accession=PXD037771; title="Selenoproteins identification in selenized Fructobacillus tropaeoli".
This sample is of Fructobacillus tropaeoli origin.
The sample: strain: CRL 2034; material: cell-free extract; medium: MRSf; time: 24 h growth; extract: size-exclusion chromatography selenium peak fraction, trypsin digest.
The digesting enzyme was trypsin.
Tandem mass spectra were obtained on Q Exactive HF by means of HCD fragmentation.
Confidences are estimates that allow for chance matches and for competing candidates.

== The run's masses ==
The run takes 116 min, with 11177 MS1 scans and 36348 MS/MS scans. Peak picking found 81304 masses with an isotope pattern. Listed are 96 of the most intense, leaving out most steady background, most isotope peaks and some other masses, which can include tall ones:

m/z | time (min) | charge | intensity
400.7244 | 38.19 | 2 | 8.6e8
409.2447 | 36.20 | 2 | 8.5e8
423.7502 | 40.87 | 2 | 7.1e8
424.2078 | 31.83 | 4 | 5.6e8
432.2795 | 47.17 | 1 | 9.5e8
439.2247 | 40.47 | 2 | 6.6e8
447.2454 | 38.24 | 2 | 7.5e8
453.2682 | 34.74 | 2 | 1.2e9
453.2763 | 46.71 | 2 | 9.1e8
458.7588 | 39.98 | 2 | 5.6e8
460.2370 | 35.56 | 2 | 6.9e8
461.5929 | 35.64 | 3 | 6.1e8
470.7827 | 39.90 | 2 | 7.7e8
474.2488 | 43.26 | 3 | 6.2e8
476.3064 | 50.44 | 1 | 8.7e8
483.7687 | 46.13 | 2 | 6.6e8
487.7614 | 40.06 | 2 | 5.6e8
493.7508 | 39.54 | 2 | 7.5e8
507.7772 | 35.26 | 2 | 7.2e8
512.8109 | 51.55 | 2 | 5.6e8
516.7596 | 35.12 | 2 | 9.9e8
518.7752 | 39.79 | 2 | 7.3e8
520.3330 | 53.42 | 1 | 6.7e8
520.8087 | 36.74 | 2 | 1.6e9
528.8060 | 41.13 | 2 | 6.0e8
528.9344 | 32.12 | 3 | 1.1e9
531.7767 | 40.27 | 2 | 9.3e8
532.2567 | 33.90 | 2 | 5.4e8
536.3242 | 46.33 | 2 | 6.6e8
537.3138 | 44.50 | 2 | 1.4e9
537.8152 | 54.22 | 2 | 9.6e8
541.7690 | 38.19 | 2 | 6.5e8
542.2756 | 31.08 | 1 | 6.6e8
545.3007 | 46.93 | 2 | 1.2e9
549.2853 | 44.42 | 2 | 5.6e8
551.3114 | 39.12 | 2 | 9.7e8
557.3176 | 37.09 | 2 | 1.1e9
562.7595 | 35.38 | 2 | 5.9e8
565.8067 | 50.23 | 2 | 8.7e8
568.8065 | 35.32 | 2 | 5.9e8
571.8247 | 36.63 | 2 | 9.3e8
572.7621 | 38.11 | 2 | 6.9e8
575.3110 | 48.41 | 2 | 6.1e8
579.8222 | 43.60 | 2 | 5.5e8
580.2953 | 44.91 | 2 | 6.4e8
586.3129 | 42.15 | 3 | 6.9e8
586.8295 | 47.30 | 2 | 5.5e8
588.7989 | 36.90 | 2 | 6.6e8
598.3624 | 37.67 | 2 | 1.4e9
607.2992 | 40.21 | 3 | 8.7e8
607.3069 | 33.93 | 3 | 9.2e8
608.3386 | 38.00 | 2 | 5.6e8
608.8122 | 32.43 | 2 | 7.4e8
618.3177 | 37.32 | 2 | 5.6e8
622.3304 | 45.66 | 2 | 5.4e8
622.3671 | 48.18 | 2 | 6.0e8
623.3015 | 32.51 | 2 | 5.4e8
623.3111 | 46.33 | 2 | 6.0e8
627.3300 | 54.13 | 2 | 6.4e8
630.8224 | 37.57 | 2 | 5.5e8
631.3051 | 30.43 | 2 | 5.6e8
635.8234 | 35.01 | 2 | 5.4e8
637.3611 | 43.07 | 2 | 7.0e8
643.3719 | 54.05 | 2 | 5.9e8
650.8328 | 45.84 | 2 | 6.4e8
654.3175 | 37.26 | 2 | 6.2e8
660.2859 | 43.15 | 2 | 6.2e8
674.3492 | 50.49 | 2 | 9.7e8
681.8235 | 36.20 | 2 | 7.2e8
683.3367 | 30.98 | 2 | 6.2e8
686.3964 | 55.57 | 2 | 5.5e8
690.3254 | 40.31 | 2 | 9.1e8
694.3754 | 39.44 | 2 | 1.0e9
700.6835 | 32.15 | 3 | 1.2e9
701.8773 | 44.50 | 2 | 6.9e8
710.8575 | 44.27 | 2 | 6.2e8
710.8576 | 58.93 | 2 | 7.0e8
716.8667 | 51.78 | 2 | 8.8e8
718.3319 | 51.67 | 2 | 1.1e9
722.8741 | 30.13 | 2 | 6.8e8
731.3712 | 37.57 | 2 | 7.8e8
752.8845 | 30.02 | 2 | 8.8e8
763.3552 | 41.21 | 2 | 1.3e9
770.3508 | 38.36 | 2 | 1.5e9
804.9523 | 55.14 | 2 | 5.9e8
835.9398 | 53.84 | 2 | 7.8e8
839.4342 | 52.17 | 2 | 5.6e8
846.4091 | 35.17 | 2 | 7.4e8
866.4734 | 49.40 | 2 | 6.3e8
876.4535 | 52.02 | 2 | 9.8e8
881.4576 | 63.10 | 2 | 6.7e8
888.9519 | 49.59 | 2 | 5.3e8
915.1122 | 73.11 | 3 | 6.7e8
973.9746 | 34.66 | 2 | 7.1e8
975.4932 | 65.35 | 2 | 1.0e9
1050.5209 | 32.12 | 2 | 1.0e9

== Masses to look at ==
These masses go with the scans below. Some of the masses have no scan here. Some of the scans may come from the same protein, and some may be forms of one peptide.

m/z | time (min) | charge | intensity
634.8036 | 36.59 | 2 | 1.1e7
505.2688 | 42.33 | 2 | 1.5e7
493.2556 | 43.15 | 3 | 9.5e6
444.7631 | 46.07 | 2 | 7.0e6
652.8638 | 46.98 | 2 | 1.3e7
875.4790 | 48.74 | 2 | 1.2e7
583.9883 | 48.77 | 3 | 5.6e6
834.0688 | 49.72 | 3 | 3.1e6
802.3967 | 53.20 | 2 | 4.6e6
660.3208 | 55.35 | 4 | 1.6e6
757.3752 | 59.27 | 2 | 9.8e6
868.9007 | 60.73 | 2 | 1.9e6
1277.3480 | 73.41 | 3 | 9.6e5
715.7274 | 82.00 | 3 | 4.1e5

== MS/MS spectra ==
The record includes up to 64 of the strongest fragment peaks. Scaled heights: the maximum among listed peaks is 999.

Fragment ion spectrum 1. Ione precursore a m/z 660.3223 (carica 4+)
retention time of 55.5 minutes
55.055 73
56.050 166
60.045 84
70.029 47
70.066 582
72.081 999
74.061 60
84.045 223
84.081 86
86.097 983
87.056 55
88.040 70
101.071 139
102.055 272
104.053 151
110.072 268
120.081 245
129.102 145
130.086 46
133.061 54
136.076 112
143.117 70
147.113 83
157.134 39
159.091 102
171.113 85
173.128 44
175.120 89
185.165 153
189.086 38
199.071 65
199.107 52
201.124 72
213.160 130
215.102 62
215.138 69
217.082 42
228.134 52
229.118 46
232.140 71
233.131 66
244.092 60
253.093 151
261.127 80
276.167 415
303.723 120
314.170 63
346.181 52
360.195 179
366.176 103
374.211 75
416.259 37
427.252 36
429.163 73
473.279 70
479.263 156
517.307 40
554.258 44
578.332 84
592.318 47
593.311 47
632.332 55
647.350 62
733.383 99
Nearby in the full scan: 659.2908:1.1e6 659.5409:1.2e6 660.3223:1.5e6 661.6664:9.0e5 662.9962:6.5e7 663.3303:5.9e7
Assignment: HDLLVSEPTDDLVFDHLHYDTR with an M+1 precursor (0.70)
Protein: UDP-N-acetylmuramyl tripeptide synthase (FTRO_0021120, A0A3F3GXX4), if the peptide is right
Fragment annotation: 175.120 = y1, 276.167 = y2, 554.258 = y4, 253.093 = b2, 366.176 = b3, 479.263 = b4, 578.332 = b5, 647.350 = b6-H2O, 171.113 = internal PT-CO, 185.165 = internal LV-CO, 189.086 = internal SE-CO, 199.071 = internal SE-H2O, 199.107 = internal PT, 201.124 = internal DL-CO, 213.160 = internal LV, 217.082 = internal SE, 229.118 = internal DL, 429.163 = internal PTDD, 60.045 = imm. S, 70.066 = imm. P, 72.081 = imm. V, 74.061 = imm. T, 84.045 = imm. E-H2O, 86.097 = imm. L/I, 88.040 = imm. D, 102.055 = imm. E, 110.072 = imm. H, 120.081 = imm. F, 136.076 = imm. Y

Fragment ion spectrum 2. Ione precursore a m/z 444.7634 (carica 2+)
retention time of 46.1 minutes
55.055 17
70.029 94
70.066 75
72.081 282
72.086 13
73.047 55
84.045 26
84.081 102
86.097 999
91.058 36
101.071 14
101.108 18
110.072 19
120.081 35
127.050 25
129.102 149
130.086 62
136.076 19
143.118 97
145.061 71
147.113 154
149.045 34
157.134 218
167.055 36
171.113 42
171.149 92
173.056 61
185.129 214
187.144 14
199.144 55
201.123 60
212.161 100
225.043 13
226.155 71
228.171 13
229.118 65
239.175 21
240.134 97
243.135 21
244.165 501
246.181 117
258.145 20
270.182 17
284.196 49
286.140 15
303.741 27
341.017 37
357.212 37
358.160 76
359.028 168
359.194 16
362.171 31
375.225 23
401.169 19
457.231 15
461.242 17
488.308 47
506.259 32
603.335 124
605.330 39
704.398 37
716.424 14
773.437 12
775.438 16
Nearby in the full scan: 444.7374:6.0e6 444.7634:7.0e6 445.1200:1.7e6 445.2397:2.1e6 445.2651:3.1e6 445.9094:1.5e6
Assignment: LAVVFDPK (0.99)
Protein: Bifunctional protein FolD (folD, A0A3F3GYW3)
Fragment annotation: 147.113 = y1, 244.165 = y2, 359.194 = y3, 506.259 = y4, 605.330 = y5, 704.398 = y6, 775.438 = y7, 185.129 = b2, 284.196 = b3, 129.102 = y1-H2O, 130.086 = y1-NH3, 226.155 = y2-H2O, 157.134 = a2, 143.118 = internal AV-CO, 171.113 = internal AV, 171.149 = internal VV-CO, 199.144 = internal VV, 270.182 = internal AVV, 362.171 = internal VFD, 461.242 = internal VVFD, 70.066 = imm. P, 72.081 = imm. V, 84.081 = imm. K-NH3, 86.097 = imm. L/I, 101.108 = imm. K, 120.081 = imm. F

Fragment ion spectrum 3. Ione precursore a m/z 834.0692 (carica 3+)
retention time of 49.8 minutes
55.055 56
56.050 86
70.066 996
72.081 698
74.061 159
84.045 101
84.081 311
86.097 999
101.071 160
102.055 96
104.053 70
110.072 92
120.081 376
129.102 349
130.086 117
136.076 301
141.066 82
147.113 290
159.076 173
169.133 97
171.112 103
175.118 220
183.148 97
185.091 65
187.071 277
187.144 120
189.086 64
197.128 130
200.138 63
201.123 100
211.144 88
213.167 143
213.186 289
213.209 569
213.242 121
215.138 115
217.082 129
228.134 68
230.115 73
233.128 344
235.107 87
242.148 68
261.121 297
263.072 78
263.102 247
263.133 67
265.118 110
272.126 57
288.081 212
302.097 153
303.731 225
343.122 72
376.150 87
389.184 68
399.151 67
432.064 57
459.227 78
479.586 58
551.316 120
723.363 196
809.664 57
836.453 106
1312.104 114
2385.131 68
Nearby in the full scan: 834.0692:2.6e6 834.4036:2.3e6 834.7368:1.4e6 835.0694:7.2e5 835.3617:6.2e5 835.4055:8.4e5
Assignment: GEDPYQKVDGVDTPYIGDYAAVK (0.90)
Protein: UDP-N-acetylmuramyl tripeptide synthase (FTRO_0021120, A0A3F3GXX4)
Fragment annotation: 147.113 = y1, 74.061 = y1++, 551.316 = y5, 723.363 = y7, 836.453 = y8, 187.071 = b2, 302.097 = b3, 399.151 = b4, 459.227 = b8++, 129.102 = y1-H2O, 130.086 = y1-NH3, 159.076 = a2, 171.112 = internal IG, 189.086 = internal DT-CO, 217.082 = internal DT, 233.128 = internal PY-CO, 235.107 = internal YA, 242.148 = internal AAV, 261.121 = internal PY, 272.126 = internal VDG, 376.150 = internal DPY, 389.184 = internal PYQ, 70.066 = imm. P, 72.081 = imm. V, 84.045 = imm. E-H2O, 84.081 = imm. K-NH3, 86.097 = imm. L/I, 101.071 = imm. Q, 102.055 = imm. E, 136.076 = imm. Y

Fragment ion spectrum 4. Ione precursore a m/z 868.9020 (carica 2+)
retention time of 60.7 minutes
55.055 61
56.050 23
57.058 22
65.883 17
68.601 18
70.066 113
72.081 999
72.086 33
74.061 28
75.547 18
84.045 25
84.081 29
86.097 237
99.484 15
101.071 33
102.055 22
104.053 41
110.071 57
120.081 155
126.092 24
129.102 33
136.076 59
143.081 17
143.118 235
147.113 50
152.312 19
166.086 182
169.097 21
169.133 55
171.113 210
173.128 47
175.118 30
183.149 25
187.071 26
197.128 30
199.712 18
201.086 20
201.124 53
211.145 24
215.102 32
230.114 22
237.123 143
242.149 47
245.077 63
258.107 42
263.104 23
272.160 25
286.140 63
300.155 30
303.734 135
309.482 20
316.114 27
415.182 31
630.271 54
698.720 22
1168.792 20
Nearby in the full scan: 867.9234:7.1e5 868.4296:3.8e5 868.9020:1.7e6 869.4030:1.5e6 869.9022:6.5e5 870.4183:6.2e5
Assignment: unassigned

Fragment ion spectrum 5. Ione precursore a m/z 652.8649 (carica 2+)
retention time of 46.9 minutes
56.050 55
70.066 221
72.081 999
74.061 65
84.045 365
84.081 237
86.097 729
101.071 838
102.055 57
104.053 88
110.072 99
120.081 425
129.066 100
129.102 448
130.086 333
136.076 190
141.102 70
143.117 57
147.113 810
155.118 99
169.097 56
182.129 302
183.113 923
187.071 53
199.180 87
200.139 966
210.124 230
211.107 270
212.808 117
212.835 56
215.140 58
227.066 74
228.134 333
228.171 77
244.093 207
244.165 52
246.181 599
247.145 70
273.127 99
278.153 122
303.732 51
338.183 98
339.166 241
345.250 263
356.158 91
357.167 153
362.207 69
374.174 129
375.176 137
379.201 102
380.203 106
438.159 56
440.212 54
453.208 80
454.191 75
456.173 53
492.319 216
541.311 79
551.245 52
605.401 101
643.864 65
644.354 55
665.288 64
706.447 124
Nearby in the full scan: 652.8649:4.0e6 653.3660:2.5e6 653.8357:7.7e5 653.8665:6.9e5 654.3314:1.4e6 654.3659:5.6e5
Assignment: QVQDQTLFVVK (0.99)
Protein: UDP-N-acetylmuramyl tripeptide synthase (FTRO_0021120, A0A3F3GXX4)
Fragment annotation: 147.113 = y1, 246.181 = y2, 345.250 = y3, 492.319 = y4, 605.401 = y5, 706.447 = y6, 228.134 = b2, 129.102 = y1-H2O, 130.086 = y1-NH3, 228.171 = y2-H2O, 210.124 = b2-H2O, 211.107 = b2-NH3, 338.183 = b3-H2O, 339.166 = b3-NH3, 453.208 = b4-H2O, 454.191 = b4-NH3, 101.071 = a1, 200.139 = a2, 643.864 = parent-H2O++, 644.354 = parent-NH3++, 215.140 = internal TL, 244.093 = internal QD, 247.145 = internal FV, 362.207 = internal TLF, 72.081 = imm. V, 74.061 = imm. T, 84.045 = imm. Q-NH3, 84.081 = imm. K-NH3, 86.097 = imm. L/I, 120.081 = imm. F

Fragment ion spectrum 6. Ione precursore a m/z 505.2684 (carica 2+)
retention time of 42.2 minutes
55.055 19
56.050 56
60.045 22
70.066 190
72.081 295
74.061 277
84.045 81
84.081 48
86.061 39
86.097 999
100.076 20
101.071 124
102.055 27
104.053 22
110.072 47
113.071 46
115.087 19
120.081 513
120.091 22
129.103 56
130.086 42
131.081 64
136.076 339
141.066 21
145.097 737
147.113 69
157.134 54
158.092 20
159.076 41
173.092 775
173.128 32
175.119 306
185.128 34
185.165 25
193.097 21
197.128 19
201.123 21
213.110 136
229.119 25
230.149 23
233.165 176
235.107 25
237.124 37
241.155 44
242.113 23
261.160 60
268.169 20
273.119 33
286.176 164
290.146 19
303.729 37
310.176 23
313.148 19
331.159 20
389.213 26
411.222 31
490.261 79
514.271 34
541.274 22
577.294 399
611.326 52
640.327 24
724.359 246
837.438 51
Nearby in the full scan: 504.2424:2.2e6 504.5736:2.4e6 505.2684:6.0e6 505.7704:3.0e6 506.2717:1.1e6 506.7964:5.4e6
Assignment: TALFSTVDR (0.99)
Protein: UDP-N-acetylmuramyl tripeptide synthase (FTRO_0021120, A0A3F3GXX4)
Fragment annotation: 175.119 = y1, 290.146 = y2, 389.213 = y3, 490.261 = y4, 577.294 = y5, 724.359 = y6, 837.438 = y7, 173.092 = b2, 286.176 = b3, 158.092 = y1-NH3, 273.119 = y2-NH3, 237.124 = y4-NH3++, 268.169 = b3-H2O, 74.061 = a1, 145.097 = a2, 157.134 = internal AL-CO, 173.128 = internal TV-CO, 185.128 = internal AL, 201.123 = internal TV, 233.165 = internal LF-CO, 235.107 = internal FS, 261.160 = internal LF, 60.045 = imm. S, 72.081 = imm. V, 86.097 = imm. L/I, 120.081 = imm. F

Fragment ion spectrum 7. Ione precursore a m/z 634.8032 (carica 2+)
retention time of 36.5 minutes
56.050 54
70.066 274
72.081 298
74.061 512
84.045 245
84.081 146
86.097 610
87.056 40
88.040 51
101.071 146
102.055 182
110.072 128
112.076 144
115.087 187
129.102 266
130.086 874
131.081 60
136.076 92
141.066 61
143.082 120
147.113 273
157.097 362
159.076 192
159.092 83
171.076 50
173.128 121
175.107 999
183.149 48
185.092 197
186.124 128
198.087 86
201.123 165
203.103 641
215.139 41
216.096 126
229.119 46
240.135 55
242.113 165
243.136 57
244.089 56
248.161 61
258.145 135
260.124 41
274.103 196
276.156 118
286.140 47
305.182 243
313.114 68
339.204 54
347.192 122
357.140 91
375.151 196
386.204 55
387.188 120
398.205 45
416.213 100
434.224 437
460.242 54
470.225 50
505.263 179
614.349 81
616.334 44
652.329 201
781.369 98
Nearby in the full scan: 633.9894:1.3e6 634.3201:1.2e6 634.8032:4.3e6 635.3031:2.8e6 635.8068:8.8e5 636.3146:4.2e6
Assignment: TTGDIEFASAEK (0.99)
Protein: Bifunctional protein FolD (folD, A0A3F3GYW3)
Fragment annotation: 147.113 = y1, 276.156 = y2, 347.192 = y3, 434.224 = y4, 505.263 = y5, 652.329 = y6, 781.369 = y7, 203.103 = b2, 260.124 = b3, 375.151 = b4, 129.102 = y1-H2O, 130.086 = y1-NH3, 258.145 = y2-H2O, 416.213 = y4-H2O, 185.092 = b2-H2O, 242.113 = b3-H2O, 357.140 = b4-H2O, 470.225 = b5-H2O, 74.061 = a1, 175.107 = a2, 131.081 = internal TG-CO, 141.066 = internal TG-H2O, 159.076 = internal TG, 201.123 = internal DI-CO, 215.139 = internal IE-CO, 229.119 = internal DI, 243.136 = internal IE, 274.103 = internal TGD, 286.140 = internal GDI, 387.188 = internal TGDI, 84.045 = imm. E-H2O, 84.081 = imm. K-NH3, 86.097 = imm. L/I, 88.040 = imm. D, 102.055 = imm. E

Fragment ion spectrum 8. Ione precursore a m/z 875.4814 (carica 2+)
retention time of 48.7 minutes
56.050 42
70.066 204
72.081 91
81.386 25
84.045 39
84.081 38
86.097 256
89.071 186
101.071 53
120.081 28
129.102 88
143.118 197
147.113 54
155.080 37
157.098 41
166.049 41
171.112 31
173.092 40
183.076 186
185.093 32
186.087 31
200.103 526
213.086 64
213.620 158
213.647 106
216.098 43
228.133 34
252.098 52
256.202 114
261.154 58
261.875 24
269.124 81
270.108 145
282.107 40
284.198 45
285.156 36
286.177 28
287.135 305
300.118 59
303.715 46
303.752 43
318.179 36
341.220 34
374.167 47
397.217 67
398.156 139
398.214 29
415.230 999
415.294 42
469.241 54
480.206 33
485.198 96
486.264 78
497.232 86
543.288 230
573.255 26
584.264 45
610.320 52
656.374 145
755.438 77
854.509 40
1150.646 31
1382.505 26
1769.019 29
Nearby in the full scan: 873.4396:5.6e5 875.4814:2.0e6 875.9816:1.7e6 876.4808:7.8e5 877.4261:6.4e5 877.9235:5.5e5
Assignment: AQSPDGQVIVVLGAPGNK (0.99)
Protein: UDP-N-acetylmuramyl tripeptide synthase (FTRO_0021120, A0A3F3GXX4)
Fragment annotation: 147.113 = y1, 261.154 = y2, 318.179 = y3, 415.230 = y4, 486.264 = y5, 543.288 = y6, 656.374 = y7, 755.438 = y8, 854.509 = y9, 200.103 = b2, 287.135 = b3, 129.102 = y1-H2O, 397.217 = y4-H2O, 469.241 = y5-NH3, 183.076 = b2-NH3, 269.124 = b3-H2O, 270.108 = b3-NH3, 143.118 = internal LG-CO, 155.080 = internal PG, 157.098 = internal SP-CO, 171.112 = internal LG, 185.093 = internal SP, 186.087 = internal GQ, 213.086 = internal PD, 216.098 = internal QS, 228.133 = internal QV, 282.107 = internal SPD-H2O, 285.156 = internal GQV, 300.118 = internal SPD, 341.220 = internal QVI, 497.232 = internal PDGQV, 610.320 = internal PDGQVI, 70.066 = imm. P, 72.081 = imm. V, 84.045 = imm. Q-NH3, 84.081 = imm. K-NH3, 86.097 = imm. L/I, 101.071 = imm. Q

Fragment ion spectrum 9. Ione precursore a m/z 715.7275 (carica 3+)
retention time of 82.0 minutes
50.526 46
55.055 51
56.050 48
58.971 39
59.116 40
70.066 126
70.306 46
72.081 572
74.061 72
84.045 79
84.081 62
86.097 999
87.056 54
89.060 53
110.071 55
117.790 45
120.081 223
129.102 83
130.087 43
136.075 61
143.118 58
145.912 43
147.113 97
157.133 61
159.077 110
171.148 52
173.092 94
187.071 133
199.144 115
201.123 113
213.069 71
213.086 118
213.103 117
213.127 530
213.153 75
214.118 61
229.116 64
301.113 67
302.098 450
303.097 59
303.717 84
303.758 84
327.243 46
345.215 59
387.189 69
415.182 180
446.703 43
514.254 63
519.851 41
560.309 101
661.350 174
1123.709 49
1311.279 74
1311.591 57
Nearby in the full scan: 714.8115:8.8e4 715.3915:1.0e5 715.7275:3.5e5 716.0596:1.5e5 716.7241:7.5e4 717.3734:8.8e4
Assignment: DADIVVVGVGIANFITGDQIK with an M+1 precursor (0.90)
Protein: Bifunctional protein FolD (folD, A0A3F3GYW3)
Fragment annotation: 147.113 = y1, 74.061 = y1++, 661.350 = y6, 187.071 = b2, 302.098 = b3, 415.182 = b4, 514.254 = b5, 129.102 = y1-H2O, 130.087 = y1-NH3, 159.077 = a2, 387.189 = a4, 171.148 = internal VV-CO, 199.144 = internal VV, 201.123 = internal DI-CO, 214.118 = internal GVG, 229.116 = internal DI, 301.113 = internal GDQ, 72.081 = imm. V, 84.045 = imm. Q-NH3, 84.081 = imm. K-NH3, 86.097 = imm. L/I, 87.056 = imm. N, 120.081 = imm. F

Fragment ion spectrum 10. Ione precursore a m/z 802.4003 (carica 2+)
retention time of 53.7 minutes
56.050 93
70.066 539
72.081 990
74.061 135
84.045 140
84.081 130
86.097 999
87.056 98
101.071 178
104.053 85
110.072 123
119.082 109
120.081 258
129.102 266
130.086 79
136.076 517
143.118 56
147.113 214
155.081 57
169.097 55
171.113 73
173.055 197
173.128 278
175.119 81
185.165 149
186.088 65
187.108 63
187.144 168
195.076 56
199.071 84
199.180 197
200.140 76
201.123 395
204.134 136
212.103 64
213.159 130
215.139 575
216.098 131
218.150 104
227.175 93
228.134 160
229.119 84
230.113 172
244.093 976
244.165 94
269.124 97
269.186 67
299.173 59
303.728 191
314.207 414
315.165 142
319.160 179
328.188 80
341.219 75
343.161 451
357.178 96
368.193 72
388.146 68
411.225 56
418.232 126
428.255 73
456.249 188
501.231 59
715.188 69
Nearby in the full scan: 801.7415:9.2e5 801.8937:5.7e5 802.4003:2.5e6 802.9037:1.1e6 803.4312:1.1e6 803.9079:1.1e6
Assignment: DGAVLVDVGM[Oxidation]NVVDGK (0.99)
Protein: Bifunctional protein FolD (folD, A0A3F3GYW3)
Fragment annotation: 147.113 = y1, 204.134 = y2, 319.160 = y3, 418.232 = y4, 173.055 = b2, 244.093 = b3, 343.161 = b4, 456.249 = b5, 129.102 = y1-H2O, 130.086 = y1-NH3, 187.108 = y2-NH3, 216.098 = a3, 315.165 = a4, 228.134 = internal GAV, 328.188 = internal LVD, 341.219 = internal GAVL, 72.081 = imm. V, 84.081 = imm. K-NH3, 86.097 = imm. L/I, 87.056 = imm. N, 104.053 = imm. M

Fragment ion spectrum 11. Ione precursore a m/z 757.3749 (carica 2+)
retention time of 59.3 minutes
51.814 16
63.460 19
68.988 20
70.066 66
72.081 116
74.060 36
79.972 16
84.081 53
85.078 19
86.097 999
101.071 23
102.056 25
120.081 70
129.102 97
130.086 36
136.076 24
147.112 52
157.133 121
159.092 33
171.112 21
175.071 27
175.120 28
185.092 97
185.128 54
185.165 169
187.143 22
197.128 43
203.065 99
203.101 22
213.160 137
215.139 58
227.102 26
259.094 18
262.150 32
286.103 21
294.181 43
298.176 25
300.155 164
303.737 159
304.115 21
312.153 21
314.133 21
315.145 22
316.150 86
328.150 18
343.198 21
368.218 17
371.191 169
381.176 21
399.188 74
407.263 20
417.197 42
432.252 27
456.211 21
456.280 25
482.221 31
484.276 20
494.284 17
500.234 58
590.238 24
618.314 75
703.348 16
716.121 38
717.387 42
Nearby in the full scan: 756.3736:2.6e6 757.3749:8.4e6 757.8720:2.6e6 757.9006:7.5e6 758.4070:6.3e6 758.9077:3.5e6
Assignment: SDLTTPESFELFK (0.99)
Protein: UDP-N-acetylmuramyl tripeptide synthase (FTRO_0021120, A0A3F3GXX4)
Fragment annotation: 147.112 = y1, 294.181 = y2, 407.263 = y3, 203.065 = b2, 316.150 = b3, 417.197 = b4, 129.102 = y1-H2O, 130.086 = y1-NH3, 399.188 = b4-H2O, 500.234 = b5-H2O, 175.071 = a2, 185.092 = internal TT-H2O, 187.143 = internal LT-CO, 197.128 = internal LT-H2O, 203.101 = internal TT, 215.139 = internal LT, 227.102 = internal PE, 314.133 = internal PES, 328.150 = internal TPE, 70.066 = imm. P, 74.060 = imm. T, 84.081 = imm. K-NH3, 86.097 = imm. L/I, 102.056 = imm. E, 120.081 = imm. F
Apparently also in the isolation window: AIDALWQVGEGISR (2+), giving 175.120 = y1, 185.128 = b2, 262.150 = y2, 300.155 = b3, 371.191 = b4, 432.252 = y4, 484.276 = b5, 618.314 = y6, 717.387 = y7

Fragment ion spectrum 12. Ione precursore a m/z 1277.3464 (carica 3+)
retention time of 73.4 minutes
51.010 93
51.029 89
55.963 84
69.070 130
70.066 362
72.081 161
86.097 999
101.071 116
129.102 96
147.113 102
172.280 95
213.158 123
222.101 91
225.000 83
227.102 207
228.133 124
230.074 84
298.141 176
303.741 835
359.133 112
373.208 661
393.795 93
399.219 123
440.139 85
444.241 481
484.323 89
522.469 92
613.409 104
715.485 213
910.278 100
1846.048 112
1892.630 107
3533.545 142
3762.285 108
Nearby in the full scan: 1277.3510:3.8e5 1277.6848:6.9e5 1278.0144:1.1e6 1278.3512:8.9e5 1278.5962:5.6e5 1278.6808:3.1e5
Assignment: IVADLNADPSVTGILVQAPLPEAVNDQQVFSAIAPEK (0.60)
Protein: Bifunctional protein FolD (folD, A0A3F3GYW3), if the peptide is right
Fragment annotation: 147.113 = y1, 373.208 = y3, 444.241 = y4, 213.158 = b2, 399.219 = b4, 129.102 = y1-H2O, 227.102 = internal PE, 228.133 = internal LN, 230.074 = internal ND, 70.066 = imm. P, 72.081 = imm. V, 86.097 = imm. L/I, 101.071 = imm. Q

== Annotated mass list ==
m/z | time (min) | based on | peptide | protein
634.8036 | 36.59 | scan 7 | TTGDIEFASAEK | folD
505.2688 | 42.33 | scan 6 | TALFSTVDR | UDP-N-acetylmuramyl tripeptide synthase (A0A3F3GXX4)
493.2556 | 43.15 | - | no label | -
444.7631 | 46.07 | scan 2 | LAVVFDPK | folD
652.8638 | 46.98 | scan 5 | QVQDQTLFVVK | UDP-N-acetylmuramyl tripeptide synthase (A0A3F3GXX4)
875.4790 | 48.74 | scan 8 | AQSPDGQVIVVLGAPGNK | UDP-N-acetylmuramyl tripeptide synthase (A0A3F3GXX4)
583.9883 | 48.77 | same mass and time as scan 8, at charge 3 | AQSPDGQVIVVLGAPGNK | UDP-N-acetylmuramyl tripeptide synthase (A0A3F3GXX4)
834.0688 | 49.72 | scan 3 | GEDPYQKVDGVDTPYIGDYAAVK | UDP-N-acetylmuramyl tripeptide synthase (A0A3F3GXX4)
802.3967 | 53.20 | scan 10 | DGAVLVDVGM[Oxidation]NVVDGK | folD
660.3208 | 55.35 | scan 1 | HDLLVSEPTDDLVFDHLHYDTR with an M+1 precursor (uncertain) | UDP-N-acetylmuramyl tripeptide synthase (A0A3F3GXX4), if the peptide is right
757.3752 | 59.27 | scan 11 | SDLTTPESFELFK | UDP-N-acetylmuramyl tripeptide synthase (A0A3F3GXX4)
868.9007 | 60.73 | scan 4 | no label | -
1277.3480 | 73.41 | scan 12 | IVADLNADPSVTGILVQAPLPEAVNDQQVFSAIAPEK (uncertain) | folD, if the peptide is right
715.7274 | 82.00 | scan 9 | DADIVVVGVGIANFITGDQIK with an M+1 precursor | folD

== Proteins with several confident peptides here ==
- Scans 2, 7, 9 and 10: 4 peptides of Bifunctional protein FolD (folD, A0A3F3GYW3). These scans cover residues 31-38 and 201-249 of its 284 residues. Scan 12 may belong here too.
- Scans 3, 5, 6, 8 and 11: 5 peptides of UDP-N-acetylmuramyl tripeptide synthase (FTRO_0021120, A0A3F3GXX4). These scans cover residues 37-47, 131-139, 151-163, 380-397 and 475-497 of its 513 residues. Scan 1 may belong here too.